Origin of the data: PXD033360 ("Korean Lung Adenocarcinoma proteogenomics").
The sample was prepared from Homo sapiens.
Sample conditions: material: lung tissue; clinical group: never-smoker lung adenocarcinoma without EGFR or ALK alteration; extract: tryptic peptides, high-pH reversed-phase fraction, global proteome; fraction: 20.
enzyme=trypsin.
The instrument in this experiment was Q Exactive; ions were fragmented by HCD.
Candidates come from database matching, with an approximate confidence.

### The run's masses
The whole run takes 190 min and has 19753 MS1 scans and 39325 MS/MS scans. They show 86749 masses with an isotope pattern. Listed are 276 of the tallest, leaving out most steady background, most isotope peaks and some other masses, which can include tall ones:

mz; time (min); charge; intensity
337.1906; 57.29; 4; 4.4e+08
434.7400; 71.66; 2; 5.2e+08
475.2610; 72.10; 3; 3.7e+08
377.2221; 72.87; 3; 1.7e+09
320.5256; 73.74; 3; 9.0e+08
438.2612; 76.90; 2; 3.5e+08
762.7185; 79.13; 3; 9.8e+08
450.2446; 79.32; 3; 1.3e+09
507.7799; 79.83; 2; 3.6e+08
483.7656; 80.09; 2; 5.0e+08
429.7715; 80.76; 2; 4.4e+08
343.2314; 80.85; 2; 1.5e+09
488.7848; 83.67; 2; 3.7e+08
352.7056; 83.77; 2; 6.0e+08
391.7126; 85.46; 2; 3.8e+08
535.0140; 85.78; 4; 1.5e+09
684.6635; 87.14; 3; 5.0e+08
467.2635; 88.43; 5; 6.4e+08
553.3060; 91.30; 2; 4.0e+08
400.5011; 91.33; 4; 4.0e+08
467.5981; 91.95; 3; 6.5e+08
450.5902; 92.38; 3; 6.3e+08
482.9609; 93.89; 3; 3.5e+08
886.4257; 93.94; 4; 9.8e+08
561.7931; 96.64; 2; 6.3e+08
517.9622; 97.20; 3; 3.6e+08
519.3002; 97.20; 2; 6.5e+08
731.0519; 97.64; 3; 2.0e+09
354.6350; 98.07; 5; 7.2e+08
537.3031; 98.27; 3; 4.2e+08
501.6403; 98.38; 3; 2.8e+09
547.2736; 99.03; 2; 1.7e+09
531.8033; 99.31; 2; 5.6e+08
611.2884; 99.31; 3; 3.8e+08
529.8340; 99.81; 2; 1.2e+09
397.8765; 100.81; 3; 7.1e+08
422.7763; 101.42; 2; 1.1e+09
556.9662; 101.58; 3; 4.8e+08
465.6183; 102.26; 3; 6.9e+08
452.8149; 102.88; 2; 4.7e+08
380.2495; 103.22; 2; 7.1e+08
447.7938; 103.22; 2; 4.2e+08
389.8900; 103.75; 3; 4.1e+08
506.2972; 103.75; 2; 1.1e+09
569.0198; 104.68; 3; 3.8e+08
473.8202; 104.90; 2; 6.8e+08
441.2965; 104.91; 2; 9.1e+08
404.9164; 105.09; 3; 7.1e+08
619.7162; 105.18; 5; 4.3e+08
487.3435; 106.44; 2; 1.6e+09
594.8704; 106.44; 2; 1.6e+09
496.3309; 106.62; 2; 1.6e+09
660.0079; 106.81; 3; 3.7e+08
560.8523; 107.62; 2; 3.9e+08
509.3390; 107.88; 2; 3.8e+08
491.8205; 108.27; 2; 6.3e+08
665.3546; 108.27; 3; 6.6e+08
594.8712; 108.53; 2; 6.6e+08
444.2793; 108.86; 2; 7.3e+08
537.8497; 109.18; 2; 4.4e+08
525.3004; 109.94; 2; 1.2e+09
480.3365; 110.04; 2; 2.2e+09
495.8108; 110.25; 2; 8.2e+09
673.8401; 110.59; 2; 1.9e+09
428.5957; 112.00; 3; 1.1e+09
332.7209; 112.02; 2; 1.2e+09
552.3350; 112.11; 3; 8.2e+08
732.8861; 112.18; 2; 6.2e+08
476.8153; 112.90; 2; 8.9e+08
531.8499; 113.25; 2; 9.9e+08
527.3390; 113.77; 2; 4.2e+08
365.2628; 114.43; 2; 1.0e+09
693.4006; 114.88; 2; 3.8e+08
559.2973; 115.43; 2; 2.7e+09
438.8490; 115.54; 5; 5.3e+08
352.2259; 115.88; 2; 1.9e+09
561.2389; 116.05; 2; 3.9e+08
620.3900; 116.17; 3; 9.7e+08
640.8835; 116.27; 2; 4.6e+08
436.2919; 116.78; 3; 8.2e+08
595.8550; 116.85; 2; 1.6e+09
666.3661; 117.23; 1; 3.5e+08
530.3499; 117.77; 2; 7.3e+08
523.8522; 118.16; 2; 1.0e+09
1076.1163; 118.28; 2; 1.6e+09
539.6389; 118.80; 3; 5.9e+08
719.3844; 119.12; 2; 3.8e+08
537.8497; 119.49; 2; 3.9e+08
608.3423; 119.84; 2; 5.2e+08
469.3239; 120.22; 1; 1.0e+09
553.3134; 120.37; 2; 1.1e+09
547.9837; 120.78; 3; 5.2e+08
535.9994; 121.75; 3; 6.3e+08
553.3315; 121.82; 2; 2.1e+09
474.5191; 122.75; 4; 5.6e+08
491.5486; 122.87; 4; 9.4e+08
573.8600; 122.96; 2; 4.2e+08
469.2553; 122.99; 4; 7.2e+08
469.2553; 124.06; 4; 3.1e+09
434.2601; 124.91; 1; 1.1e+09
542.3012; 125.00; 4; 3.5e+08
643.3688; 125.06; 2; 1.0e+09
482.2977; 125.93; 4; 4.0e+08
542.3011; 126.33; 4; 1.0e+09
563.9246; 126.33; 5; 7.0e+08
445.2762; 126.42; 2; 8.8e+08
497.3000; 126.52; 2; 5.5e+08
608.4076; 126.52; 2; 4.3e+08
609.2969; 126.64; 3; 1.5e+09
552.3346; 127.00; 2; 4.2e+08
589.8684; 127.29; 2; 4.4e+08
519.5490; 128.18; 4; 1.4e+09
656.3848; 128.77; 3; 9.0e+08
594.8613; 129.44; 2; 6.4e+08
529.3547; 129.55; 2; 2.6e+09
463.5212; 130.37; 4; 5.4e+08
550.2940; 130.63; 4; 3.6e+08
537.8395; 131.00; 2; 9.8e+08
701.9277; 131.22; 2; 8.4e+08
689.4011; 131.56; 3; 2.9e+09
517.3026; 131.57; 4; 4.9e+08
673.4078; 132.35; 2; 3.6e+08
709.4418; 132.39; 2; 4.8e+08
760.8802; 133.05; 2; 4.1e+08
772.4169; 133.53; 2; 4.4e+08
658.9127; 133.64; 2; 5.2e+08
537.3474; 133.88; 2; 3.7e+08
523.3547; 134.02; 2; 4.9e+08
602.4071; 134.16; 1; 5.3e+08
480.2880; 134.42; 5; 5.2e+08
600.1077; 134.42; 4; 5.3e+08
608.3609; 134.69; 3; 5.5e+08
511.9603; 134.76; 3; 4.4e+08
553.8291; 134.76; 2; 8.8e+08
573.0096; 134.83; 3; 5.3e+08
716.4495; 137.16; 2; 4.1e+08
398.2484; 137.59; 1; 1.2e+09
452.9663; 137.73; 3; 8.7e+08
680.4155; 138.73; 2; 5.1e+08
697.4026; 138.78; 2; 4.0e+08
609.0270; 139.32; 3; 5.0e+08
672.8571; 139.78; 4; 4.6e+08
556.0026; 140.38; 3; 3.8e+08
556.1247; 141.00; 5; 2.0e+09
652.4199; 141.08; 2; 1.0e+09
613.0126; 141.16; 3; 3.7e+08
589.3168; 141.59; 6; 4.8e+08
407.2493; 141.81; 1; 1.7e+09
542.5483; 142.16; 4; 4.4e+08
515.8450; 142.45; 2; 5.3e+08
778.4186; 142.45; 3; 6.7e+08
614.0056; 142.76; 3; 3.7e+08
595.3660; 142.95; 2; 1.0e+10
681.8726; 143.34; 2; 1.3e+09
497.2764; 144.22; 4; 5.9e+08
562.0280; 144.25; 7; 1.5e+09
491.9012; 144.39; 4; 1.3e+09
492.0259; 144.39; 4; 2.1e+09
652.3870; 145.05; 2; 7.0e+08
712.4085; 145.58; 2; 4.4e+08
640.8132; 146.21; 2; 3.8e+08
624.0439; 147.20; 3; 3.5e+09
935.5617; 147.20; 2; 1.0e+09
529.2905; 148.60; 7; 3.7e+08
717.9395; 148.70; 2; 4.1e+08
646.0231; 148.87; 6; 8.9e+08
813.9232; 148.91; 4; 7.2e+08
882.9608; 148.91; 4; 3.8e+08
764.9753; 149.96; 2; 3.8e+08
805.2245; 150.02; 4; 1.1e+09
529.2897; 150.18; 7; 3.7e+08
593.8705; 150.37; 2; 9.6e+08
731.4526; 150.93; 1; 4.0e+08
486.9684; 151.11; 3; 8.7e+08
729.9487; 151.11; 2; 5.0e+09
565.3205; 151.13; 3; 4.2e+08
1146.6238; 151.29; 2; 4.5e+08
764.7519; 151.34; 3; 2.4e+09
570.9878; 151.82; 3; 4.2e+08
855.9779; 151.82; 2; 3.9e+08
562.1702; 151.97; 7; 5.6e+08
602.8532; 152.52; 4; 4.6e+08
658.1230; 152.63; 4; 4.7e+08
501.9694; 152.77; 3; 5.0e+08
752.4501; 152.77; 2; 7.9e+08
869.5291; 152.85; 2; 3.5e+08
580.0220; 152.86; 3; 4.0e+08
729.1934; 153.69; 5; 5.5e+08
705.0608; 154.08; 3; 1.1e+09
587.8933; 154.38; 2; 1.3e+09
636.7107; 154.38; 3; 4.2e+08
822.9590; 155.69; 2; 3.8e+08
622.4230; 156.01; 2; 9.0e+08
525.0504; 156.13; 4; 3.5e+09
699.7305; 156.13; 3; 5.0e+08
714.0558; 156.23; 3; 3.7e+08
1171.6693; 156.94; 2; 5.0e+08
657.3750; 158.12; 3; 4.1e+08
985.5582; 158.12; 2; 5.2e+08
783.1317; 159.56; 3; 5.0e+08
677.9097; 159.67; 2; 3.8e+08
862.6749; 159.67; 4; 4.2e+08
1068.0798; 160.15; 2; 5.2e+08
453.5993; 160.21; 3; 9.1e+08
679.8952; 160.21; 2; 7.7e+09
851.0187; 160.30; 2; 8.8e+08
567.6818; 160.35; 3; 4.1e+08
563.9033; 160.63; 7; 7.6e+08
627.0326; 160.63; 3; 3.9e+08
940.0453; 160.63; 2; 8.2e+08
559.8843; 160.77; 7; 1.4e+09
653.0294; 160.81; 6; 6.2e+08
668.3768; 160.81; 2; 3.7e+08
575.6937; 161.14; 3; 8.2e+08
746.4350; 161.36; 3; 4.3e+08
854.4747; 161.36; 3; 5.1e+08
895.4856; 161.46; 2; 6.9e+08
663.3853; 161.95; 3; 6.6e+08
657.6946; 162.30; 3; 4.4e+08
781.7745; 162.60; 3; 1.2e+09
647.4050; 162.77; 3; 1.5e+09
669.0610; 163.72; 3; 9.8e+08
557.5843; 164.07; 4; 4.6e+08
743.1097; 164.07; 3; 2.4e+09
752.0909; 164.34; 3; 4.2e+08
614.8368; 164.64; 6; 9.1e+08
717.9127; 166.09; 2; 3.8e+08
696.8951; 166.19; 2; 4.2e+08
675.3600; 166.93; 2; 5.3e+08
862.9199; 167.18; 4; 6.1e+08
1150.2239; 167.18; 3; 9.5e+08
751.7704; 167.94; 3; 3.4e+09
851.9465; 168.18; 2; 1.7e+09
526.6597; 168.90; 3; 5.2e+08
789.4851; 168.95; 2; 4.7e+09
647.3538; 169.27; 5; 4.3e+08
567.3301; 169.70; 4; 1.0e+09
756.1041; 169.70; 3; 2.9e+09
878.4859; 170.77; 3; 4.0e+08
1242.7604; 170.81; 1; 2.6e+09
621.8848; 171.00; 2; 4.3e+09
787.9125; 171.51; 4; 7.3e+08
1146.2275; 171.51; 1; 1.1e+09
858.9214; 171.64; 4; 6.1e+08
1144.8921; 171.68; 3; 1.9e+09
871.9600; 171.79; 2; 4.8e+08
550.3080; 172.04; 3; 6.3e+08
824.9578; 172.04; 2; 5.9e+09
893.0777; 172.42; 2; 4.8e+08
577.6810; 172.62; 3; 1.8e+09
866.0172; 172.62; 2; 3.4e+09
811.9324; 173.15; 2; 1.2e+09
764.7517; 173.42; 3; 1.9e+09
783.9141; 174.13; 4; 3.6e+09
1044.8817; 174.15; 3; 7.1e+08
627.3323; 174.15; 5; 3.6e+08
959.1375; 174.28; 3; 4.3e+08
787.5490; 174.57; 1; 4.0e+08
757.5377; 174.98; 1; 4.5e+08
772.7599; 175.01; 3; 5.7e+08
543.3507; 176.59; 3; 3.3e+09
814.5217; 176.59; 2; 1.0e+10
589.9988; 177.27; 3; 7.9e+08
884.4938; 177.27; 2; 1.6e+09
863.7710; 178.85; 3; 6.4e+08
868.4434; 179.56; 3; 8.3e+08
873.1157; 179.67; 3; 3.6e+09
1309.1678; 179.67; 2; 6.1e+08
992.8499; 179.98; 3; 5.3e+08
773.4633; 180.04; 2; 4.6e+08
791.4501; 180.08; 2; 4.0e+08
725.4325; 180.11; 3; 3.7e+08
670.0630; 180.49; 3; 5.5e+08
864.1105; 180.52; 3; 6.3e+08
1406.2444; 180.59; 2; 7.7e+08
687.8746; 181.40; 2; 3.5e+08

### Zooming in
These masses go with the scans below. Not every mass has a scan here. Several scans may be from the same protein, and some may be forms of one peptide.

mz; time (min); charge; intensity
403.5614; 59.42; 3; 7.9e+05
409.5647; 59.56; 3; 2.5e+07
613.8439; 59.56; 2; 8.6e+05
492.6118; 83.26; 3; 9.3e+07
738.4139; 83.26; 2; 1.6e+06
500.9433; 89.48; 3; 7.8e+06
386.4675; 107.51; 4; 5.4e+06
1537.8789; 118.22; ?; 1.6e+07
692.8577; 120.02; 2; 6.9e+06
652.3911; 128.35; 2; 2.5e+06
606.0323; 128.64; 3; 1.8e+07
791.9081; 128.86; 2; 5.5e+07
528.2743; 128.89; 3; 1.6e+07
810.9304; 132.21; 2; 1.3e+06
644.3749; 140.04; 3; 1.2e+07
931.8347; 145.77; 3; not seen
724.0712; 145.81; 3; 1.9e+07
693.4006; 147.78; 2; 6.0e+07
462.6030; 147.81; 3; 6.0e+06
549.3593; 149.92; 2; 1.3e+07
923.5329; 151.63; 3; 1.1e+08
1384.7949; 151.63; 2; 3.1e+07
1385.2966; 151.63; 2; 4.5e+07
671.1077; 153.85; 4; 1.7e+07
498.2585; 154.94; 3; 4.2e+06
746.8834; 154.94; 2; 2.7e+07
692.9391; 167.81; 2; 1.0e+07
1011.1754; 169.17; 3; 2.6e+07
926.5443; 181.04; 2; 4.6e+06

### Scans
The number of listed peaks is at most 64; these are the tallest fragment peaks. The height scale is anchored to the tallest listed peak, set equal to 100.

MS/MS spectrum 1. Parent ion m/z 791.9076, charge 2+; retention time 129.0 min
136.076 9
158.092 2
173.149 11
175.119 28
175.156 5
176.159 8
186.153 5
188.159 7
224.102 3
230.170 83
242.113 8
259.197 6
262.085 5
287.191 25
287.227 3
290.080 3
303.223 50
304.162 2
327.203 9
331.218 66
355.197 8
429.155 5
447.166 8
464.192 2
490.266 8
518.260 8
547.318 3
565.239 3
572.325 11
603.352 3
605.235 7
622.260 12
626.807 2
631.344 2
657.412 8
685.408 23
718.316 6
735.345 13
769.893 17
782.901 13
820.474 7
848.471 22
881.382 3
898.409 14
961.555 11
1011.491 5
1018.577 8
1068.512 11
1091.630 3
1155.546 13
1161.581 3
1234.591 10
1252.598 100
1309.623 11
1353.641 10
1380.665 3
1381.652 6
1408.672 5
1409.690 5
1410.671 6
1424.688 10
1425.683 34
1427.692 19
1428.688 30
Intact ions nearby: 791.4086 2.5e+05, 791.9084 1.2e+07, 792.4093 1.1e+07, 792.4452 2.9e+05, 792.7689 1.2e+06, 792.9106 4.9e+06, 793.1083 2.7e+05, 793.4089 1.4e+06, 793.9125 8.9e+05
What each peak is: 175.119 [y1], 304.162 [y2], 464.192 [y3], 565.239 [y4], 622.260 [y5], 735.345 [y6], 898.409 [y7], 1011.491 [y8], 1068.512 [y9], 1155.546 [y10], 1252.598 [y11], 626.807 [y11(2+)], 331.218 [b1], 572.325 [b4], 685.408 [b5], 848.471 [b6], 961.555 [b7], 1018.577 [b8], 158.092 [y1-17], 447.166 [y3-17], 605.235 [y5-17], 718.316 [y6-17], 881.382 [y7-17], 1234.591 [y11-18], 303.223 [a1], 657.412 [a5], 820.474 [a6], 782.901 [parent-18(2+)], 224.102 [int(PSG-18)], 242.113 [int(PSG)], 262.085 [int(TC(cam))], 290.080 [int(C(cam)E)], 355.197 [int(PSGL)], 518.260 [int(PSGLY)], 631.344 [int(PSGLYL)], 136.076 [imm. Y], 230.170 [tag ion]
Candidate: (tmt)-TPSGLYLGTC(cam)ER
How sure: almost certain
Lower-ranked matches: nothing close
Source protein: Basement membrane-specific heparan sulfate proteoglycan core protein (HSPG2, P98160)

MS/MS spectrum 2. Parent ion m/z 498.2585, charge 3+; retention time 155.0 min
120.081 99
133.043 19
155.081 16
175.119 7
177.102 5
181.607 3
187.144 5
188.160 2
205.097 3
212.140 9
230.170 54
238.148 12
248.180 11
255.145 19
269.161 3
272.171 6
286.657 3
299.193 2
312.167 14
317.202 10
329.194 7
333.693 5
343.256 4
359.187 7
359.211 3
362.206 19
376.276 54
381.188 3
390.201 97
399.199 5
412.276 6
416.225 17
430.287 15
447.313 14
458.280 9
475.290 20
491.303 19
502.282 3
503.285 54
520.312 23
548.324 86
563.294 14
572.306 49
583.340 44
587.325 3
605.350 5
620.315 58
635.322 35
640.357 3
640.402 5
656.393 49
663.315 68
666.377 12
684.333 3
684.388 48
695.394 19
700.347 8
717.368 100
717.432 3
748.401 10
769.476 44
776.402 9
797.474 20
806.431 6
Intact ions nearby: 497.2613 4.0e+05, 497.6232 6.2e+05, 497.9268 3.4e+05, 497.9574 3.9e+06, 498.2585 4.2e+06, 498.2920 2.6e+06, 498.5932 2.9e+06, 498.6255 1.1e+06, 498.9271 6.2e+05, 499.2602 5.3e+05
What each peak is: 175.119 [y1], 272.171 [y2], 329.194 [y3], 416.225 [y4], 563.294 [y5], 620.315 [y6], 717.368 [y7], 359.187 [y7(2+)], 390.201 [b1], 503.285 [b2], 663.315 [b3], 776.402 [b4], 255.145 [y2-17], 312.167 [y3-17], 399.199 [y4-17], 700.347 [y7-17], 362.206 [a1], 475.290 [a2], 635.322 [a3], 748.401 [a4], 155.081 [int(PG)], 177.102 [int(GF-28)], 205.097 [int(GF)], 120.081 [imm. F], 133.043 [imm. C(cam)], 230.170 [tag ion]
Candidate: (tmt)-C(cam)LC(cam)LPGFSGPR
How sure: almost certain
Lower-ranked matches: nothing close
Source protein: Basement membrane-specific heparan sulfate proteoglycan core protein (HSPG2, P98160)

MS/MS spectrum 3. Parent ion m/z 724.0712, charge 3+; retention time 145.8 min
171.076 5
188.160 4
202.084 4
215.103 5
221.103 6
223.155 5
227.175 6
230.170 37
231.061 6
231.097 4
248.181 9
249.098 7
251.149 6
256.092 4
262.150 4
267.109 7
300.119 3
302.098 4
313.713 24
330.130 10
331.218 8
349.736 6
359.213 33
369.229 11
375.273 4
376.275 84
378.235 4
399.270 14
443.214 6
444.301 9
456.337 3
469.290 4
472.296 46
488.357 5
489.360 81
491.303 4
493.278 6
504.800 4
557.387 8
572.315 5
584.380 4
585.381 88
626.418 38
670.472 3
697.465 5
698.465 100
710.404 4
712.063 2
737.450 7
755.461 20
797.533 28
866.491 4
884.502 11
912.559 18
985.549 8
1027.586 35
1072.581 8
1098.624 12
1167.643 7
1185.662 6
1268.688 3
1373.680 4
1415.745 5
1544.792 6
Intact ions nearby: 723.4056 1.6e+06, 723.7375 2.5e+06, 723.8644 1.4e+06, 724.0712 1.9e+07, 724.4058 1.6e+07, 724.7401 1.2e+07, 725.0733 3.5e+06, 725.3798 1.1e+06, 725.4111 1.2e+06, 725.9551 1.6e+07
What each peak is: 376.275 [y1], 489.360 [y2], 626.418 [y3], 313.713 [y3(2+)], 755.461 [y4], 378.235 [y4(2+)], 884.502 [y5], 985.549 [y6], 493.278 [y6(2+)], 1072.581 [y7], 572.315 [y8(2+)], 1373.680 [y10], 359.213 [b1], 472.296 [b2], 585.381 [b3], 698.465 [b4], 797.533 [b5], 912.559 [b6], 1027.586 [b7], 1098.624 [b8], 1185.662 [b9], 1415.745 [b11], 1544.792 [b12], 737.450 [y4-18], 369.229 [y4-18(2+)], 866.491 [y5-18], 1167.643 [b9-18], 1268.688 [b10-18], 331.218 [a1], 444.301 [a2], 557.387 [a3], 670.472 [a4], 215.103 [int(VD)], 223.155 [int(HL-28)], 227.175 [int(II)], 231.061 [int(DD)], 231.097 [int(TE)], 249.098 [int(EH-18)], 251.149 [int(HL)], 267.109 [int(EH)], 302.098 [int(DDA)], 330.130 [int(VDD)], 443.214 [int(LVDD)], 230.170 [tag ion]
Candidate: (tmt)-EIILVDDASTEEHLK(tmt)
How sure: almost certain
Lower-ranked matches: nothing close
Source protein: Polypeptide N-acetylgalactosaminyltransferase 6 (GALNT6, Q8NCL4)

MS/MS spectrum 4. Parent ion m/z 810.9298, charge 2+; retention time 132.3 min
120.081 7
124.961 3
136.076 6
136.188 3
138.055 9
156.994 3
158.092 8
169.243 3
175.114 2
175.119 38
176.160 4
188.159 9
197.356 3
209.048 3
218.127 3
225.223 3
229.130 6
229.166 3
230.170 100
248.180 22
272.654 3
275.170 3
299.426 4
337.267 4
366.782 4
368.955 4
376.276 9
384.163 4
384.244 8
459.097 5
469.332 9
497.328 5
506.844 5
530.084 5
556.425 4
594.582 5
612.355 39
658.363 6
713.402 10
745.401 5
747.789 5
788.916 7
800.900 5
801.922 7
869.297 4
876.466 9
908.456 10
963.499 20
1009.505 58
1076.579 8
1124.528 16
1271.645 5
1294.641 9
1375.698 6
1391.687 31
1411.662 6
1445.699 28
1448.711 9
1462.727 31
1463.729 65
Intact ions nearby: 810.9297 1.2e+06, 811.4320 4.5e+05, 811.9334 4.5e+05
What each peak is: 175.119 [y1], 658.363 [y8], 745.401 [y9], 908.456 [y10], 1009.505 [y11], 1124.528 [y12], 1294.641 [y14], 384.244 [b2], 497.328 [b3], 612.355 [b4], 713.402 [b5], 876.466 [b6], 963.499 [b7], 1076.579 [b8], 1375.698 [b13], 158.092 [y1-17], 229.130 [y2-17], 469.332 [a3], 801.922 [parent-18(2+)], 136.076 [imm. Y], 230.170 [tag ion]
Candidate: (tmt)-PGLDTYSLGGGGAAR
How sure: almost certain
Lower-ranked matches: nothing close
Source protein: Alpha-N-acetylglucosaminidase (NAGLU, P54802)

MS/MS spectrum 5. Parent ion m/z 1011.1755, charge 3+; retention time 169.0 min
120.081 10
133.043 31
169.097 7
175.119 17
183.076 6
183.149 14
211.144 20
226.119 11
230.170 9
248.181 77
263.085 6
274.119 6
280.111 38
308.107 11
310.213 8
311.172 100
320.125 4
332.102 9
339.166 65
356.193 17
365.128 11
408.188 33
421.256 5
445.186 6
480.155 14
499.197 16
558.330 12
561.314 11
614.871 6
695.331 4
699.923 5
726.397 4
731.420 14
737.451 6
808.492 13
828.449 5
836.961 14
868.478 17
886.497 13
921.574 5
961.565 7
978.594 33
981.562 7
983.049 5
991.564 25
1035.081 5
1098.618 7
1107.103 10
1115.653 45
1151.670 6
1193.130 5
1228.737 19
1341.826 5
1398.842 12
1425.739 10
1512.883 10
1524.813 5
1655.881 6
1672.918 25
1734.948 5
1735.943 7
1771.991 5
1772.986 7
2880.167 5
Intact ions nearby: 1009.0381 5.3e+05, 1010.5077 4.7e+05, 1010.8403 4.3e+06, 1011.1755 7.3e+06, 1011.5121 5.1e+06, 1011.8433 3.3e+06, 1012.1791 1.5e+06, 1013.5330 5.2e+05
What each peak is: none
Candidate: unidentified

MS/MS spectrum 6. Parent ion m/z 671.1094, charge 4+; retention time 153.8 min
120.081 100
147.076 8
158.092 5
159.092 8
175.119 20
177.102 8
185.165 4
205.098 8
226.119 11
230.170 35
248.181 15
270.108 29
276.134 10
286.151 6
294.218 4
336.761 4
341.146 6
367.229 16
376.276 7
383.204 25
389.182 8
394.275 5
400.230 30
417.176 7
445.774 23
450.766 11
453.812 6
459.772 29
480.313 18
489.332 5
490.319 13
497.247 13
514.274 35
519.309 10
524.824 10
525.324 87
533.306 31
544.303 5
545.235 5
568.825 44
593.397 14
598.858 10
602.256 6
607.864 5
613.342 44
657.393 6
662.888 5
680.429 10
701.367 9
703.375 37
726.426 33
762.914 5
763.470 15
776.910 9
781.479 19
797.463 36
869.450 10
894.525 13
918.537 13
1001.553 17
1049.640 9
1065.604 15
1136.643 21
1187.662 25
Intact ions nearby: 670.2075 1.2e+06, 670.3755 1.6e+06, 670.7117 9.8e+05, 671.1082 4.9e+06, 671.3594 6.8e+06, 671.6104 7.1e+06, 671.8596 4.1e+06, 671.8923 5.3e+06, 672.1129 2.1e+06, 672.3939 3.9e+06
What each peak is: 175.119 [y1], 400.230 [y3], 514.274 [y4], 613.342 [y5], 726.426 [y6], 797.463 [y7], 1001.553 [y9], 367.229 [b1], 480.313 [b2], 593.397 [b3], 680.429 [b4], 781.479 [b5], 918.537 [b6], 459.772 [b6(2+)], 1065.604 [b7], 533.306 [b7(2+)], 1136.643 [b8], 568.825 [b8(2+)], 703.375 [b11(2+)], 776.910 [b12(2+)], 869.450 [b14(2+)], 158.092 [y1-17], 286.151 [y2-17], 383.204 [y3-17], 497.247 [y4-17], 763.470 [b5-18], 450.766 [b6-18(2+)], 177.102 [int(GF-28)], 205.098 [int(GF)], 226.119 [int(PQ)], 270.108 [int(PGD)], 276.134 [int(FQ)], 341.146 [int(APGD)], 417.176 [int(PGDF)], 545.235 [int(PGDFQ)], 602.256 [int(PGDFQG)], 120.081 [imm. F], 230.170 [tag ion]
Candidate: (tmt)-HLISTHFAPGDFQGFALVNPQR
How sure: almost certain
Lower-ranked matches: nothing close
Source protein: Basement membrane-specific heparan sulfate proteoglycan core protein (HSPG2, P98160)

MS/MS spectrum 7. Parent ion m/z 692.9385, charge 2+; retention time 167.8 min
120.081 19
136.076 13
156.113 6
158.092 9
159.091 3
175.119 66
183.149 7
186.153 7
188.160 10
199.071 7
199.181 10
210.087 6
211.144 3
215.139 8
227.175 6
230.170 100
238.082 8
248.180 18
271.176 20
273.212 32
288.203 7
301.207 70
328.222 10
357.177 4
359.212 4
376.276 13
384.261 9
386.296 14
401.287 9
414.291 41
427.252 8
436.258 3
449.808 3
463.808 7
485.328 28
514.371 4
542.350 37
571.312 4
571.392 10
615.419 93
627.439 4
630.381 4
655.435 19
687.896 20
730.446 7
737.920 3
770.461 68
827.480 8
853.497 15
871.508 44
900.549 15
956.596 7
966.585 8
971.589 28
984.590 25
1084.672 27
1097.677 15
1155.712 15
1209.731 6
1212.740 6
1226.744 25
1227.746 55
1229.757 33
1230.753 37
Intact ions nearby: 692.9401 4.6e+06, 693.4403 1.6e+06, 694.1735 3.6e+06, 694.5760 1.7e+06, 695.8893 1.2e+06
What each peak is: 175.119 [y1], 288.203 [y2], 401.287 [y3], 514.371 [y4], 615.419 [y5], 730.446 [y6], 900.549 [y8], 971.589 [y9], 1084.672 [y10], 301.207 [b1], 414.291 [b2], 485.328 [b3], 542.350 [b4], 655.435 [b5], 770.461 [b6], 871.508 [b7], 984.590 [b8], 1097.677 [b9], 158.092 [y1-17], 271.176 [y2-17], 384.261 [y3-17], 853.497 [b7-18], 966.585 [b8-18], 273.212 [a1], 386.296 [a2], 627.439 [a5], 956.596 [a8], 199.181 [int(LL-28)], 215.139 [int(TL)], 227.175 [int(LL)], 328.222 [int(TLL)], 357.177 [int(AGID)], 230.170 [tag ion]
Candidate: (tmt)-ALAGIDTLLIR
How sure: almost certain
Lower-ranked matches: nothing close
Source protein: Basement membrane-specific heparan sulfate proteoglycan core protein (HSPG2, P98160)

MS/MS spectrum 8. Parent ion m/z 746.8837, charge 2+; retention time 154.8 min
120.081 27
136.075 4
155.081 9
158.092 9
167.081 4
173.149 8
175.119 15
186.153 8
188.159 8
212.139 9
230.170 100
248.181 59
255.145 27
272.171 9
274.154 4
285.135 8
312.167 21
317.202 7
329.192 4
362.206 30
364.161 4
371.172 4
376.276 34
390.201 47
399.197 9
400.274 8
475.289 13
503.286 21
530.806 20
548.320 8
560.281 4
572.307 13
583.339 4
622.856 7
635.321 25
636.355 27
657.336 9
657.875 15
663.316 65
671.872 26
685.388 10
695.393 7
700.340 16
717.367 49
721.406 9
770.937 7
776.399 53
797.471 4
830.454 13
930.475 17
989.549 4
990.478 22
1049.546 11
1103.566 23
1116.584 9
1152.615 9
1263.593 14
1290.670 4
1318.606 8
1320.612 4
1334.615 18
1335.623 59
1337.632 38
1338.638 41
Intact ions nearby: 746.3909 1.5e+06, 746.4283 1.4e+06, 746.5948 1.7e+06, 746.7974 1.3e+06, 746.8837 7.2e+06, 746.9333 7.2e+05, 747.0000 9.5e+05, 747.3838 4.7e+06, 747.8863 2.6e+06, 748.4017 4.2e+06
The same neutral mass as scan 2, at another charge and at about the same time. The peaks in common include scan 2's b1, b2, b3, b4, y1, y2, y3 and y7.
What each peak is: 175.119 [y1], 272.171 [y2], 329.192 [y3], 717.367 [y7], 830.454 [y8], 990.478 [y9], 1103.566 [y10], 390.201 [b1], 503.286 [b2], 663.316 [b3], 776.399 [b4], 930.475 [b6], 158.092 [y1-17], 255.145 [y2-17], 312.167 [y3-17], 399.197 [y4-17], 700.340 [y7-17], 362.206 [a1], 475.289 [a2], 635.321 [a3], 155.081 [int(PG)], 371.172 [int(C(cam)LP)], 120.081 [imm. F], 230.170 [tag ion]
Candidate: (tmt)-C(cam)LC(cam)LPGFSGPR
How sure: almost certain
Lower-ranked matches: nothing close
Source protein: Basement membrane-specific heparan sulfate proteoglycan core protein (HSPG2, P98160)

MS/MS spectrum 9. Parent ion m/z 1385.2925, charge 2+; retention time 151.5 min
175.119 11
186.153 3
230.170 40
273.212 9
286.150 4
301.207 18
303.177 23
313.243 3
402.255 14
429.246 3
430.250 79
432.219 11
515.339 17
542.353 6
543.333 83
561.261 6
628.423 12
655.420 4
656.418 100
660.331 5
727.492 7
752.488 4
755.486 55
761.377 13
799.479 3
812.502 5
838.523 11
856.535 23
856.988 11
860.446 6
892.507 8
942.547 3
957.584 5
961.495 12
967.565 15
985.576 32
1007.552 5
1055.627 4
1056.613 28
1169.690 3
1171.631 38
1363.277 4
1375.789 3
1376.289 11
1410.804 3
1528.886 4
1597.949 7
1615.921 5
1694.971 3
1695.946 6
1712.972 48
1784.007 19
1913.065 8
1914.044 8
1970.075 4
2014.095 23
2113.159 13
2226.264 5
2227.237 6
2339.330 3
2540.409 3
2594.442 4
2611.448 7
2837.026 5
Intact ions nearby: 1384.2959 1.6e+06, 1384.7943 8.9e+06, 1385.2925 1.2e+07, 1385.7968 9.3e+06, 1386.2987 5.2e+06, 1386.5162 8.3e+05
What each peak is: 175.119 [y1], 303.177 [y2], 432.219 [y3], 561.261 [y4], 660.331 [y5], 761.377 [y6], 860.446 [y7], 961.495 [y8], 1171.631 [y10], 1528.886 [y11], 1615.921 [y12], 1712.972 [y13], 856.988 [y13(2+)], 1784.007 [y14], 892.507 [y14(2+)], 1913.065 [y15], 2014.095 [y16], 1007.552 [y16(2+)], 2113.159 [y17], 2226.264 [y18], 2339.330 [y19], 301.207 [b1], 430.250 [b2], 543.333 [b3], 656.418 [b4], 755.486 [b5], 856.535 [b6], 985.576 [b7], 1056.613 [b8], 1597.949 [b11], 799.479 [b11(2+)], 286.150 [y2-17], 1694.971 [y13-18], 1695.946 [y13-17], 838.523 [b6-18], 967.565 [b7-18], 273.212 [a1], 402.255 [a2], 515.339 [a3], 628.423 [a4], 727.492 [a5], 957.584 [a7], 1375.789 [parent-18(2+)], 1376.289 [parent-17(2+)], 542.353 [int(PSK(tmt))], 752.488 [int(PSK(tmt)PI)], 230.170 [tag ion]
Candidate: (tmt)-AELLVTEAPSK(tmt)PITVTVEEQR picked at isotope +1
How sure: almost certain
Lower-ranked matches: nothing close
Source protein: Basement membrane-specific heparan sulfate proteoglycan core protein (HSPG2, P98160)

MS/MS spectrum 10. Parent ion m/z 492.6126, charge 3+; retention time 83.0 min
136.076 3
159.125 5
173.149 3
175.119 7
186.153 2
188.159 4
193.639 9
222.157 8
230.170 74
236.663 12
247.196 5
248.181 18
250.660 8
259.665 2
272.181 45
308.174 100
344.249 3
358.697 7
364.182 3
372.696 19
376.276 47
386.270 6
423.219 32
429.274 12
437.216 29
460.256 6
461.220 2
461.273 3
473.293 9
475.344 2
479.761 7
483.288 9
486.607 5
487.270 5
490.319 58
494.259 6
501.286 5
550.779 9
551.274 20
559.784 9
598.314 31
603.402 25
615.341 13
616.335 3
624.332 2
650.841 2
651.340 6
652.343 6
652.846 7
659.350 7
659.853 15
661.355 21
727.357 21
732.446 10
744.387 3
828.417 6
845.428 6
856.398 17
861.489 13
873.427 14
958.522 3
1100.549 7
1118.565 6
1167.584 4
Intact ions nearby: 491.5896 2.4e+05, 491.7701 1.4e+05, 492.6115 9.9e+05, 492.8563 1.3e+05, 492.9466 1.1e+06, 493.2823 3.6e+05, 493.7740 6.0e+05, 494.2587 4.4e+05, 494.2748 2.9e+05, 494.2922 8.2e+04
What each peak is: 376.276 [y1], 490.319 [y2], 603.402 [y3], 732.446 [y4], 861.489 [y5], 386.270 [b1], 193.639 [b1(2+)], 250.660 [b2(2+)], 615.341 [b3], 308.174 [b3(2+)], 744.387 [b4], 372.696 [b4(2+)], 873.427 [b5], 437.216 [b5(2+)], 1100.549 [b7], 550.779 [b7(2+)], 473.293 [y2-17], 479.761 [y6-18(2+)], 483.288 [b2-17], 598.314 [b3-17], 727.357 [b4-17], 364.182 [b4-17(2+)], 856.398 [b5-17], 845.428 [a5], 486.607 [parent-18(3+)], 230.170 [tag ion]
Candidate: (tmt)-RNDEELNK(tmt)
How sure: almost certain
Lower-ranked matches: nothing close
Source protein: Histone H2AX (H2AX, P16104) (or a close relative)

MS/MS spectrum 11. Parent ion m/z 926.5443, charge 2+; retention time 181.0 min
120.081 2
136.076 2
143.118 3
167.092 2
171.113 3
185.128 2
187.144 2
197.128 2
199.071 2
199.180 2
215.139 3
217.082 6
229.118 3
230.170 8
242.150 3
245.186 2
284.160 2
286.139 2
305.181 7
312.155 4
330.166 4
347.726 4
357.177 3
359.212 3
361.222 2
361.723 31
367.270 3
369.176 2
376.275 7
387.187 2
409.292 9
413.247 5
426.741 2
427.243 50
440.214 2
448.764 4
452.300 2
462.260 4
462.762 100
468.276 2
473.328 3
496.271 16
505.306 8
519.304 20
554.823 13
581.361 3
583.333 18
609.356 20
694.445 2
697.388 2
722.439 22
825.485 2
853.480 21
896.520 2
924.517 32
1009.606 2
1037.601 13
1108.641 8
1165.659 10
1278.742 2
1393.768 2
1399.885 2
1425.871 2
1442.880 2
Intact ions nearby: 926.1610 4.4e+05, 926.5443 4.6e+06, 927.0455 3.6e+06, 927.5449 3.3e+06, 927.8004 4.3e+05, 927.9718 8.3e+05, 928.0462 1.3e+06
What each peak is: 245.186 [y2], 359.212 [b1], 496.271 [b2], 609.356 [b3], 722.439 [b4], 853.480 [b5], 924.517 [b6], 1037.601 [b7], 519.304 [b7(2+)], 1108.641 [b8], 554.823 [b8(2+)], 1165.659 [b9], 583.333 [b9(2+)], 1278.742 [b10], 1393.768 [b11], 697.388 [b11(2+)], 468.276 [a2], 581.361 [a3], 694.445 [a4], 825.485 [a5], 896.520 [a6], 1009.606 [a7], 242.150 [int(LAG)], 286.139 [int(GID)], 312.155 [int(IDT-18)], 330.166 [int(IDT)], 357.177 [int(AGID)], 387.187 [int(GIDT)], 230.170 [tag ion]
Candidate: (tmt)-EHLLMALAGIDTLLI
How sure: almost certain
Lower-ranked matches: nothing close
Source protein: Basement membrane-specific heparan sulfate proteoglycan core protein (HSPG2, P98160)

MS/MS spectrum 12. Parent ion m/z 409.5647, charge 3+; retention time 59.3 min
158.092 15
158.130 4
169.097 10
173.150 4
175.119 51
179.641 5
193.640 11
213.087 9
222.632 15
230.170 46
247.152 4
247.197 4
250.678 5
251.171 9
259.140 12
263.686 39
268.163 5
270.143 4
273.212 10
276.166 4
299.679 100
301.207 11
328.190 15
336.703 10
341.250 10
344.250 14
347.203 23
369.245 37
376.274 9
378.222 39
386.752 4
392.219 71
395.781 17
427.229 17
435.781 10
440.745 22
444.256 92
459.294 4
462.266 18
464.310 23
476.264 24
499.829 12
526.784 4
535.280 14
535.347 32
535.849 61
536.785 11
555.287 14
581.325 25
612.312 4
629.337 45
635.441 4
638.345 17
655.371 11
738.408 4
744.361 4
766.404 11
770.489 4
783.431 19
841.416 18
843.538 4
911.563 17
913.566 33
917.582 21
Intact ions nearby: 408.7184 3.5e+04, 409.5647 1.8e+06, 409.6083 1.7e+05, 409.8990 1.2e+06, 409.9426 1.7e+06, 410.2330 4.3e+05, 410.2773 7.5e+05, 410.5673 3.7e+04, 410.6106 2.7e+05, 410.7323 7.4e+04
What each peak is: 175.119 [y1], 276.166 [y2], 347.203 [y3], 444.256 [y4], 222.632 [y4(2+)], 629.337 [y6], 744.361 [y7], 841.416 [y8], 193.640 [b1(2+)], 299.679 [b3(2+)], 655.371 [b4], 328.190 [b4(2+)], 783.431 [b5], 392.219 [b5(2+)], 440.745 [b6(2+)], 476.264 [b7(2+)], 526.784 [b8(2+)], 158.092 [y1-17], 259.140 [y2-17], 427.229 [y4-17], 555.287 [y5-17], 612.312 [y6-17], 581.325 [b3-17], 638.345 [b4-17], 766.404 [b5-17], 169.097 [int(PA)], 213.087 [int(PD)], 270.143 [int(PAT)], 230.170 [tag ion]
Candidate: (tmt)-RPDGQPATR
How sure: almost certain
Lower-ranked matches: nothing close
Source protein: Basement membrane-specific heparan sulfate proteoglycan core protein (HSPG2, P98160)

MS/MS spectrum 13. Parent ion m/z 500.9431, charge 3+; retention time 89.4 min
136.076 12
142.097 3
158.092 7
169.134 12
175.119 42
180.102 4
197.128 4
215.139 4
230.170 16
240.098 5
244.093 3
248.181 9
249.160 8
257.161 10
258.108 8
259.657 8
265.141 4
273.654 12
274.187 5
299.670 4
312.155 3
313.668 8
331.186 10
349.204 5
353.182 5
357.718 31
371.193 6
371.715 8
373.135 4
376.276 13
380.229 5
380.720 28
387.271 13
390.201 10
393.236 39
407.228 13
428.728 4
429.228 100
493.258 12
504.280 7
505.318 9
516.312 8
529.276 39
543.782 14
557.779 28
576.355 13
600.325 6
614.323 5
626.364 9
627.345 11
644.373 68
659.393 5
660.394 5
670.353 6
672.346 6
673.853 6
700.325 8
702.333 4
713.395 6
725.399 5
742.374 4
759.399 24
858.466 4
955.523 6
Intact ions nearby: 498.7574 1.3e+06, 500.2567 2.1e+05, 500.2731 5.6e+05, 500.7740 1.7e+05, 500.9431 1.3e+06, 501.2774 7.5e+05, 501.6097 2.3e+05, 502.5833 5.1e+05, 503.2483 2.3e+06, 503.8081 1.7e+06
What each peak is: 175.119 [y1], 274.187 [y2], 387.271 [y3], 516.312 [y4], 644.373 [y5], 759.399 [y6], 858.466 [y7], 955.523 [y8], 390.201 [b1], 273.654 [b2(2+)], 371.715 [b4(2+)], 429.228 [b5(2+)], 493.258 [b6(2+)], 557.779 [b7(2+)], 614.323 [b8(2+)], 158.092 [y1-17], 257.161 [y2-17], 626.364 [y5-18], 627.345 [y5-17], 742.374 [y6-17], 529.276 [b2-17], 265.141 [b2-17(2+)], 313.668 [b3-17(2+)], 725.399 [b4-17], 169.134 [int(PV-28)], 197.128 [int(PV)], 240.098 [int(QE-18)], 244.093 [int(N(deam)Q)], 258.108 [int(QE)], 312.155 [int(PVN(deam))], 353.182 [int(QEI-18)], 371.193 [int(QEI)], 373.135 [int(N(deam)QE)], 230.170 [tag ion]
Candidate: (tmt)-C(cam)RPVN(deam)QEIVR
How sure: almost certain
Lower-ranked matches: nothing close
Source protein: Basement membrane-specific heparan sulfate proteoglycan core protein (HSPG2, P98160)

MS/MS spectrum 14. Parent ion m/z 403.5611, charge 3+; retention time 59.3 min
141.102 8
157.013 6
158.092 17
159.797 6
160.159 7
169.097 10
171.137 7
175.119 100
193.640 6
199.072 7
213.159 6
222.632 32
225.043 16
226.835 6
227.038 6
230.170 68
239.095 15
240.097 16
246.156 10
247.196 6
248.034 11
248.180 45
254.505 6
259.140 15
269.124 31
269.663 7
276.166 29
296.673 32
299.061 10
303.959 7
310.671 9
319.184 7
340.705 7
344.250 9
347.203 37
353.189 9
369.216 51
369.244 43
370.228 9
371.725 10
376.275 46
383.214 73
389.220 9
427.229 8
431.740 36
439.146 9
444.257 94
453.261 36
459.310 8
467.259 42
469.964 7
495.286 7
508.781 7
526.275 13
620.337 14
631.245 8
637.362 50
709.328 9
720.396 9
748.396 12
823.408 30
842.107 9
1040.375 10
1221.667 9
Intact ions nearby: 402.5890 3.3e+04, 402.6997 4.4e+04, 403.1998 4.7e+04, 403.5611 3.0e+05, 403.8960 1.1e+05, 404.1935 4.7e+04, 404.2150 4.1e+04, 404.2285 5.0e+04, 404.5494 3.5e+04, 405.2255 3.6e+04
Relative to scan 12, this peptide measures about 18.01 Da lighter. Shared peaks include scan 12's b1(2+), y1, y2, y3, y4 and y4(2+). Moved by the same mass, divided by the ion's charge: that scan's b4 to 637.362, b4(2+) to 319.184, b5(2+) to 383.214, b6(2+) to 431.740, b7(2+) to 467.259.
What each peak is: 175.119 [y1], 276.166 [y2], 347.203 [y3], 444.257 [y4], 222.632 [y4(2+)], 823.408 [y8], 193.640 [b1(2+)], 637.362 [b4], 319.184 [b4(2+)], 383.214 [b5(2+)], 431.740 [b6(2+)], 467.259 [b7(2+)], 158.092 [y1-17], 259.140 [y2-17], 427.229 [y4-17], 709.328 [y7-17], 620.337 [b4-17], 310.671 [b4-17(2+)], 748.396 [b5-17], 508.781 [b8-18(2+)], 141.102 [int(PA-28)], 169.097 [int(PA)], 230.170 [tag ion]
Candidate: (tmt)-RPD(-h2o)GQPATR
How sure: highly likely
Lower-ranked matches: nothing close
Source protein: Basement membrane-specific heparan sulfate proteoglycan core protein (HSPG2, P98160)

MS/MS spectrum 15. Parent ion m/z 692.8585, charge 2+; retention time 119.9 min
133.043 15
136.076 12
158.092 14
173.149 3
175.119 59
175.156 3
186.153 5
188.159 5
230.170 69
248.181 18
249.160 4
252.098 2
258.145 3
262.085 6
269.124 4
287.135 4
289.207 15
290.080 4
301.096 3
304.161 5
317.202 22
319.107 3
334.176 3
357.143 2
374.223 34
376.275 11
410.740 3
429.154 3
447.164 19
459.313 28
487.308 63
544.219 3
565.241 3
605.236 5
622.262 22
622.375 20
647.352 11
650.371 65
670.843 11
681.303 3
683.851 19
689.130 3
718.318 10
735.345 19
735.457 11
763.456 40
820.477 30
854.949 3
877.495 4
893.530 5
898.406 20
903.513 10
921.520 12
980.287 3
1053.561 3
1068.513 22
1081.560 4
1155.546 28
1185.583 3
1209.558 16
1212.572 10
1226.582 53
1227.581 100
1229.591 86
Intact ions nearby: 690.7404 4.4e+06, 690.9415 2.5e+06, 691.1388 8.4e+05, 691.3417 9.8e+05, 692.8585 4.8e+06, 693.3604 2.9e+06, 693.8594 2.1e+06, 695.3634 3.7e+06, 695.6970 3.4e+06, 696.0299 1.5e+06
Compared with scan 1, the neutral mass is about 198.10 Da lighter. The peaks in common include that scan's y1, y2, y4, y5, y6, y7 and y9. Shifted by that mass: that scan's b4 to 374.223 (b2 here), b5 to 487.308 (b3 here), b6 to 650.371 (b4 here), b7 to 763.456 (b5 here), b8 to 820.477 (b6 here).
What each peak is: 175.119 [y1], 304.161 [y2], 565.241 [y4], 622.262 [y5], 735.345 [y6], 898.406 [y7], 1068.513 [y9], 317.202 [b1], 374.223 [b2], 487.308 [b3], 650.371 [b4], 763.456 [b5], 820.477 [b6], 921.520 [b7], 1081.560 [b8], 158.092 [y1-17], 287.135 [y2-17], 447.164 [y3-17], 605.236 [y5-17], 718.318 [y6-17], 903.513 [b7-18], 289.207 [a1], 459.313 [a3], 622.375 [a4], 735.457 [a5], 893.530 [a7], 1053.561 [a8], 683.851 [parent-18(2+)], 262.085 [int(TC(cam))], 290.080 [int(C(cam)E)], 301.096 [int(GTC(cam)-18)], 319.107 [int(GTC(cam))], 334.176 [int(GLY)], 133.043 [imm. C(cam)], 136.076 [imm. Y], 230.170 [tag ion]
Candidate: (tmt)-SGLYLGTC(cam)ER
How sure: almost certain
Lower-ranked matches: nothing close
Source protein: Basement membrane-specific heparan sulfate proteoglycan core protein (HSPG2, P98160)

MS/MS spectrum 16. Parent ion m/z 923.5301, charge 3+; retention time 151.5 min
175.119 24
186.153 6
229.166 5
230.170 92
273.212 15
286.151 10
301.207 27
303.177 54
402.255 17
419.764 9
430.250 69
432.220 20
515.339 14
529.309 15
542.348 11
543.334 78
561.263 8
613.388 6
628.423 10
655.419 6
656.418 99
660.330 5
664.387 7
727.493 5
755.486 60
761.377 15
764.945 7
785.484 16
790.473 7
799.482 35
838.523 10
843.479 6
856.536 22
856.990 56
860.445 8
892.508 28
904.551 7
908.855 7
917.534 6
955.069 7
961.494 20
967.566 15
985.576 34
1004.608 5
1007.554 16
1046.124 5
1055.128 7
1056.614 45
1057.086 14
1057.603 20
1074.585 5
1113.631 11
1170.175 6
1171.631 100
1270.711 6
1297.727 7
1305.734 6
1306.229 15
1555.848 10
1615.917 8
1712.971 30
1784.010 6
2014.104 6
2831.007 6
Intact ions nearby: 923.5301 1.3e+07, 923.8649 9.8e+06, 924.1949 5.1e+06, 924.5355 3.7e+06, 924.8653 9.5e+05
What each peak is: 175.119 [y1], 303.177 [y2], 432.220 [y3], 561.263 [y4], 660.330 [y5], 761.377 [y6], 860.445 [y7], 961.494 [y8], 1074.585 [y9], 1171.631 [y10], 764.945 [y11(2+)], 1615.917 [y12], 1712.971 [y13], 856.990 [y13(2+)], 1784.010 [y14], 892.508 [y14(2+)], 2014.104 [y16], 1007.554 [y16(2+)], 1057.086 [y17(2+)], 1113.631 [y18(2+)], 1170.175 [y19(2+)], 301.207 [b1], 430.250 [b2], 543.334 [b3], 656.418 [b4], 755.486 [b5], 856.536 [b6], 985.576 [b7], 1056.614 [b8], 799.482 [b11(2+)], 904.551 [b13(2+)], 955.069 [b14(2+)], 1004.608 [b15(2+)], 1055.128 [b16(2+)], 1297.727 [b20(2+)], 286.151 [y2-17], 838.523 [b6-18], 967.566 [b7-18], 790.473 [b11-18(2+)], 1046.124 [b16-18(2+)], 273.212 [a1], 402.255 [a2], 515.339 [a3], 628.423 [a4], 727.493 [a5], 917.534 [parent-18(3+)], 542.348 [int(PSK(tmt))], 613.388 [int(APSK(tmt))], 230.170 [tag ion]
Candidate: (tmt)-AELLVTEAPSK(tmt)PITVTVEEQR
How sure: almost certain
Lower-ranked matches: nothing close
Source protein: Basement membrane-specific heparan sulfate proteoglycan core protein (HSPG2, P98160)

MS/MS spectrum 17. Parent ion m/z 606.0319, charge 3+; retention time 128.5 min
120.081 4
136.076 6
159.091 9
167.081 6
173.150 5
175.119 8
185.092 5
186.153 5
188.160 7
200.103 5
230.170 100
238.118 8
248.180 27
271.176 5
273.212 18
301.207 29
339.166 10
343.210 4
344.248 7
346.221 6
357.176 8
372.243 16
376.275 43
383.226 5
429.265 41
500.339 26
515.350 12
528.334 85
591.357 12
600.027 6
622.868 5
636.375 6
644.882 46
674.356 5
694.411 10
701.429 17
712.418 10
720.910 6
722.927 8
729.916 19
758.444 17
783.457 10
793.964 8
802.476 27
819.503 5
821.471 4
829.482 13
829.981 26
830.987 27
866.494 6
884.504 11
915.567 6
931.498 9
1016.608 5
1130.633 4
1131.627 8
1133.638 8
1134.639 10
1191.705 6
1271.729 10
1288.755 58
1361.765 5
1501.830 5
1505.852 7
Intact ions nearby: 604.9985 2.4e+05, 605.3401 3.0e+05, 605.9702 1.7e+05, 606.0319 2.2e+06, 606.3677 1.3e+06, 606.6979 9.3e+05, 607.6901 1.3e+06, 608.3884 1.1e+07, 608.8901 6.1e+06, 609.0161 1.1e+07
What each peak is: 376.275 [y1], 819.503 [y4], 1191.705 [y8], 1288.755 [y9], 644.882 [y9(2+)], 694.411 [y10(2+)], 722.927 [y11(2+)], 758.444 [y12(2+)], 301.207 [b1], 372.243 [b2], 429.265 [b3], 528.334 [b4], 712.418 [b6], 783.457 [b7], 884.504 [b8], 720.910 [b12(2+)], 515.350 [y2-17], 701.429 [y3-17], 802.476 [y4-17], 915.567 [y5-17], 1016.608 [y6-17], 1271.729 [y9-17], 866.494 [b8-18], 273.212 [a1], 344.248 [a2], 500.339 [a4], 600.027 [parent-18(3+)], 167.081 [int(PS-18)], 185.092 [int(PS)], 357.176 [int(PSAT)], 159.091 [imm. W], 230.170 [tag ion]
Candidate: (tmt)-AAGVPSATITWRK(tmt)
How sure: almost certain
Lower-ranked matches: nothing close
Source protein: Basement membrane-specific heparan sulfate proteoglycan core protein (HSPG2, P98160)

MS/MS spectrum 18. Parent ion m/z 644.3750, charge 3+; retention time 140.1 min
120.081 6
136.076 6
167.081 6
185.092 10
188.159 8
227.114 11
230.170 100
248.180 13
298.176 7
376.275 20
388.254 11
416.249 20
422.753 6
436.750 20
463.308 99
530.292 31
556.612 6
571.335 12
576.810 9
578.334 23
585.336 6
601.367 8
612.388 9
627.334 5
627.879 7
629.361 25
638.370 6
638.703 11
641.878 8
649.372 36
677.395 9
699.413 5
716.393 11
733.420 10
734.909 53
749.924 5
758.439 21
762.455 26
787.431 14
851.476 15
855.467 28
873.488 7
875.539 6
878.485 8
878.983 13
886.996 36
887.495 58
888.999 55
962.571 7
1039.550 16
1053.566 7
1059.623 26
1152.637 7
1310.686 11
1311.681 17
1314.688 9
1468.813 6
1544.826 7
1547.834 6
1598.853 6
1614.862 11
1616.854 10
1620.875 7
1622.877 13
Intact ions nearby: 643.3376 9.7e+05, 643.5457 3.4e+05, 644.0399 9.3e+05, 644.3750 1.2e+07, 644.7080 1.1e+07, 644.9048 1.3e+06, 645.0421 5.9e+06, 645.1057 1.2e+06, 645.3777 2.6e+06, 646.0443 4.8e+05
What each peak is: 376.275 [y1], 463.308 [y2], 578.334 [y3], 649.372 [y4], 762.455 [y5], 875.539 [y6], 962.571 [y7], 1059.623 [y8], 758.439 [y12(2+)], 416.249 [b1], 530.292 [b2], 629.361 [b3], 716.393 [b4], 436.750 [b5(2+)], 585.336 [b8(2+)], 641.878 [b9(2+)], 677.395 [b10(2+)], 1468.813 [b11], 734.909 [b11(2+)], 749.924 [y12-17(2+)], 855.467 [b5-17], 1039.550 [b7-17], 1152.637 [b8-17], 388.254 [a1], 601.367 [a3], 638.370 [parent-18(3+)], 638.703 [parent-17(3+)], 167.081 [int(PS-18)], 185.092 [int(PS)], 298.176 [int(PSL)], 230.170 [tag ion]
Candidate: (tmt)-WNVSRPSLLADSK(tmt)
How sure: almost certain
Lower-ranked matches: nothing close
Source protein: Pre-mRNA-processing-splicing factor 8 (PRPF8, Q6P2Q9)

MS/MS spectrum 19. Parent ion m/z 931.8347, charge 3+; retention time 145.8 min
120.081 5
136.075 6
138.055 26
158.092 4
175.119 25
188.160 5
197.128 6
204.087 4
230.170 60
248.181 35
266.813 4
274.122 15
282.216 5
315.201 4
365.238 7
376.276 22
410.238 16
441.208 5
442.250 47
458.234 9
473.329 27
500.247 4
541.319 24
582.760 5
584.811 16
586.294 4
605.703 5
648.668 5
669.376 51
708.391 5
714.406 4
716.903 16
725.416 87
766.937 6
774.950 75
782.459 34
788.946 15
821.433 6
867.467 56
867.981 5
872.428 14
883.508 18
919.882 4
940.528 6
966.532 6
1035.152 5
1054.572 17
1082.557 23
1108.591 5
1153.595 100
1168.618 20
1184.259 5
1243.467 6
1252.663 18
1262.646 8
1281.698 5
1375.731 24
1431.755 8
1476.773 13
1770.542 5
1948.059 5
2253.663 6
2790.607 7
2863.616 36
What each peak is: 175.119 [y1], 458.234 [y4], 586.294 [y5], 867.467 [y8], 1082.557 [y10], 1153.595 [y11], 1252.663 [y12], 442.250 [b2], 541.319 [b3], 669.376 [b4], 782.459 [b5], 883.508 [b6], 940.528 [b7], 1054.572 [b8], 1168.618 [b9], 1281.698 [b10], 158.092 [y1-17], 441.208 [y4-17], 410.238 [int(QPAL)], 230.170 [tag ion]
Candidate: (tmt)-PDVQITGNNIM(ox)LVASQPALQGPER
How sure: almost certain
Lower-ranked matches: nothing close
Source protein: Basement membrane-specific heparan sulfate proteoglycan core protein (HSPG2, P98160)

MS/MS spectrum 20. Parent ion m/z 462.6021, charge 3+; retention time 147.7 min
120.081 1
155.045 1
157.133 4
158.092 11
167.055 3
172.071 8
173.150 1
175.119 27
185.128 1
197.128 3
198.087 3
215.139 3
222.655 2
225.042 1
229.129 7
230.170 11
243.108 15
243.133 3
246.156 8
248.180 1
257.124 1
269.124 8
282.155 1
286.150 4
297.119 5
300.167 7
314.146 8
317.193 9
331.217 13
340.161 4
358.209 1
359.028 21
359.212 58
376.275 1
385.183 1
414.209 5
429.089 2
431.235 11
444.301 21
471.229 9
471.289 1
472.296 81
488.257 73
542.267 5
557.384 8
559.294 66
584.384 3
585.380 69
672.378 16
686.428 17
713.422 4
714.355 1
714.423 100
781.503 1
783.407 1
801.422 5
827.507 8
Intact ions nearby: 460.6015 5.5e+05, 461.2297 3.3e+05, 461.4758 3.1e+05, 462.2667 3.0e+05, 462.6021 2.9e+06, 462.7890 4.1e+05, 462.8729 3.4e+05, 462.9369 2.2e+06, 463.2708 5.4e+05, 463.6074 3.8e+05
What each peak is: 175.119 [y1], 246.156 [y2], 317.193 [y3], 431.235 [y4], 488.257 [y5], 559.294 [y6], 672.378 [y7], 801.422 [y8], 359.212 [b1], 472.296 [b2], 585.380 [b3], 714.423 [b4], 827.507 [b5], 158.092 [y1-17], 229.129 [y2-17], 300.167 [y3-17], 414.209 [y4-17], 471.229 [y5-17], 542.267 [y6-17], 783.407 [y8-18], 331.217 [a1], 444.301 [a2], 557.384 [a3], 686.428 [a4], 157.133 [int(LA-28)], 172.071 [int(GN)], 185.128 [int(LA)], 215.139 [int(LE-28)], 243.108 [int(AGN)], 243.133 [int(LE)], 257.124 [int(NAA)], 314.146 [int(AGNA)], 230.170 [tag ion]
Candidate: (tmt)-EILELAGNAAR
How sure: almost certain
Lower-ranked matches: nothing close
Source protein: Histone H2AX (H2AX, P16104) (or a close relative)

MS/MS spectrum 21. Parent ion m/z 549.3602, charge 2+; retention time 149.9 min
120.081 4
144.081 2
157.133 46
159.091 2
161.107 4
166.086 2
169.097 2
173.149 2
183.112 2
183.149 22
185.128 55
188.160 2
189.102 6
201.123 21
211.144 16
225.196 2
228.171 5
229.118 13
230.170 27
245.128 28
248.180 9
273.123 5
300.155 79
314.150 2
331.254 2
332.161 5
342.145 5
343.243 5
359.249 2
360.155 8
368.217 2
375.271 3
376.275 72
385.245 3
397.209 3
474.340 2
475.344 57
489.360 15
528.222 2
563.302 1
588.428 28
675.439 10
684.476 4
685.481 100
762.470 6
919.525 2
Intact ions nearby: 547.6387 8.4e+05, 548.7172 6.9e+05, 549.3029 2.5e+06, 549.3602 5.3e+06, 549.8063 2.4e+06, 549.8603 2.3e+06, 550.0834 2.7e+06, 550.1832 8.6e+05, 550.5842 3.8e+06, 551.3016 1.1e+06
What each peak is: 376.275 [y1], 475.344 [y2], 588.428 [y3], 685.481 [y4], 343.243 [y4(2+)], 185.128 [b2], 300.155 [b3], 359.249 [y1-17], 157.133 [a2], 183.149 [int(IP-28)], 201.123 [int(LD-28)], 211.144 [int(IP)], 229.118 [int(LD)], 230.170 [tag ion]
Candidate: ALDIPLVK(tmt)
How sure: almost certain
Lower-ranked matches: nothing close
Source protein: Pre-mRNA-processing-splicing factor 8 (PRPF8, Q6P2Q9)

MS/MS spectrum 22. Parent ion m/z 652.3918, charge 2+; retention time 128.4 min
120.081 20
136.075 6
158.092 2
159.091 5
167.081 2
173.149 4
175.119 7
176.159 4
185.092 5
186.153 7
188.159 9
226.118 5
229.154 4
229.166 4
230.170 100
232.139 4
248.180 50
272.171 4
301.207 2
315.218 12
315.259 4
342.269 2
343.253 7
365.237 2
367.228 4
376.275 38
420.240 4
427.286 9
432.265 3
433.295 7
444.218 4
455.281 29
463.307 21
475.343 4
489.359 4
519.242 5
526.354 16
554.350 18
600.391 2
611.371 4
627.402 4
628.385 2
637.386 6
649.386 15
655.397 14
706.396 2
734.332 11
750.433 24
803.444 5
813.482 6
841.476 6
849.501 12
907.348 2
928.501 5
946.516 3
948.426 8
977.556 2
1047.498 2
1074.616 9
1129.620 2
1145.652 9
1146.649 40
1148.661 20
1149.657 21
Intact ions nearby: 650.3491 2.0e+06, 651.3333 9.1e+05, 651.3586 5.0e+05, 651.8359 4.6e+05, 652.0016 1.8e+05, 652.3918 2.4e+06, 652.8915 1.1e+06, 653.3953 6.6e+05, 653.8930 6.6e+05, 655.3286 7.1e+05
What each peak is: 376.275 [y1], 463.307 [y2], 649.386 [y3], 750.433 [y4], 849.501 [y5], 977.556 [y6], 455.281 [b2], 554.350 [b3], 655.397 [b4], 841.476 [b5], 928.501 [b6], 637.386 [b4-18], 427.286 [a2], 526.354 [a3], 627.402 [a4], 813.482 [a5], 159.091 [imm. W], 230.170 [tag ion]
Candidate: (tmt)-PQVTWSK(tmt)
How sure: almost certain
Lower-ranked matches: nothing close
Source protein: Basement membrane-specific heparan sulfate proteoglycan core protein (HSPG2, P98160)

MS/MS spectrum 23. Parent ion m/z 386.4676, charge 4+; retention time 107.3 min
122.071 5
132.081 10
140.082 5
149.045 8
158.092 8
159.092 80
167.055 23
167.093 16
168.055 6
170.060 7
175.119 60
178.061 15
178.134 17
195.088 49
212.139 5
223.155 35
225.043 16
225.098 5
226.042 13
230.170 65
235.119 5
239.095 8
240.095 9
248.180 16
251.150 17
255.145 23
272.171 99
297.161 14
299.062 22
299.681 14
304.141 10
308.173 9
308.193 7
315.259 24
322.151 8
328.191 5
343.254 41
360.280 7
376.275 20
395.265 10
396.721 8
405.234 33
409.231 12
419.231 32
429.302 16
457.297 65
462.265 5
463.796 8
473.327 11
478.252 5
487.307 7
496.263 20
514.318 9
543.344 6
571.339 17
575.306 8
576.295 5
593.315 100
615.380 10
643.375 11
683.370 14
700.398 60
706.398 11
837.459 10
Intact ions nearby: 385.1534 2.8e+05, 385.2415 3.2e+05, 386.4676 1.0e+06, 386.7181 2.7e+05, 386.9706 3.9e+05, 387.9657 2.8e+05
What each peak is: 175.119 [y1], 272.171 [y2], 409.231 [y3], 496.263 [y4], 593.315 [y5], 297.161 [y5(2+)], 706.398 [y6], 343.254 [b1], 457.297 [b2], 643.375 [b3], 700.398 [b4], 837.459 [b5], 419.231 [b5(2+)], 158.092 [y1-17], 255.145 [y2-17], 478.252 [y4-18], 575.306 [y5-18], 683.370 [b4-17], 315.259 [a1], 429.302 [a2], 615.380 [a3], 167.093 [int(GH-28)], 195.088 [int(GH)], 223.155 [int(HI-28)], 225.098 [int(SH)], 235.119 [int(HP)], 251.150 [int(HI)], 304.141 [int(PSH-18)], 308.173 [int(GHI)], 322.151 [int(PSH)], 159.092 [imm. W], 230.170 [tag ion]
Candidate: (tmt)-LNWGHIPSHPR
How sure: almost certain
Lower-ranked matches: nothing close
Source protein: Basement membrane-specific heparan sulfate proteoglycan core protein (HSPG2, P98160)

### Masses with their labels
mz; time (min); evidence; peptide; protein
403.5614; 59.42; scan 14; (tmt)-RPD(-h2o)GQPATR; HSPG2
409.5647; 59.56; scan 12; (tmt)-RPDGQPATR; HSPG2
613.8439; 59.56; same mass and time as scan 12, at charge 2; (tmt)-RPDGQPATR; HSPG2
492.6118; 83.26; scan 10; (tmt)-RNDEELNK(tmt); H2AX (or a close relative)
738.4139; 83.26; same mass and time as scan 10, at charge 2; (tmt)-RNDEELNK(tmt); H2AX (or a close relative)
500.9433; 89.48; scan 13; (tmt)-C(cam)RPVN(deam)QEIVR; HSPG2
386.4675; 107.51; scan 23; (tmt)-LNWGHIPSHPR; HSPG2
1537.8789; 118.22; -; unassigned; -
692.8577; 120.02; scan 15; (tmt)-SGLYLGTC(cam)ER; HSPG2
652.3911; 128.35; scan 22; (tmt)-PQVTWSK(tmt); HSPG2
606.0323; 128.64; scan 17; (tmt)-AAGVPSATITWRK(tmt); HSPG2
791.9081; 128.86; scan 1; (tmt)-TPSGLYLGTC(cam)ER; HSPG2
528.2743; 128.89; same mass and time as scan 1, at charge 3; (tmt)-TPSGLYLGTC(cam)ER; HSPG2
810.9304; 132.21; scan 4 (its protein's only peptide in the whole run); (tmt)-PGLDTYSLGGGGAAR; NAGLU (rests on one peptide)
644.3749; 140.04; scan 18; (tmt)-WNVSRPSLLADSK(tmt); PRPF8
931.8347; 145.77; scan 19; (tmt)-PDVQITGNNIM(ox)LVASQPALQGPER; HSPG2
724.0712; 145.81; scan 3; (tmt)-EIILVDDASTEEHLK(tmt); GALNT6
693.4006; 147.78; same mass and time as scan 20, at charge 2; (tmt)-EILELAGNAAR; H2AX (or a close relative)
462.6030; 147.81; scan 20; (tmt)-EILELAGNAAR; H2AX (or a close relative)
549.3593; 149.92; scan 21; ALDIPLVK(tmt); PRPF8
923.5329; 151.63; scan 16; (tmt)-AELLVTEAPSK(tmt)PITVTVEEQR; HSPG2
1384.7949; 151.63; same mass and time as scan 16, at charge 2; (tmt)-AELLVTEAPSK(tmt)PITVTVEEQR; HSPG2
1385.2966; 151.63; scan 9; (tmt)-AELLVTEAPSK(tmt)PITVTVEEQR picked at isotope +1; HSPG2
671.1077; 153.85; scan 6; (tmt)-HLISTHFAPGDFQGFALVNPQR; HSPG2
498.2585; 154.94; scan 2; (tmt)-C(cam)LC(cam)LPGFSGPR; HSPG2
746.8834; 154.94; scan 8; (tmt)-C(cam)LC(cam)LPGFSGPR; HSPG2
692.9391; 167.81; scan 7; (tmt)-ALAGIDTLLIR; HSPG2
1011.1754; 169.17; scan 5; unassigned; -
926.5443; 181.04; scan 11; (tmt)-EHLLMALAGIDTLLI; HSPG2

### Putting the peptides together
- Scans 1, 2, 6, 7, 8, 9, 11, 12, 13, 14, 15, 16, 17, 19, 22 and 23: 13 peptides of Basement membrane-specific heparan sulfate proteoglycan core protein (HSPG2, P98160). These scans cover residues 442-452, 869-878, 1066-1090, 1147-1158, 1342-1363, 1433-1456, 1759-1779, 1979-1991, 3518-3524 and 4164-4174 of its 4391 residues.
- Scans 10 and 20: 2 peptides of Histone H2AX (H2AX, P16104). These scans cover residues 62-72 and 89-96 of its 143 residues. Each could also come from a close relative.
- Scans 18 and 21: 2 peptides of Pre-mRNA-processing-splicing factor 8 (PRPF8, Q6P2Q9). These scans cover residues 421-428 and 1637-1649 of its 2335 residues.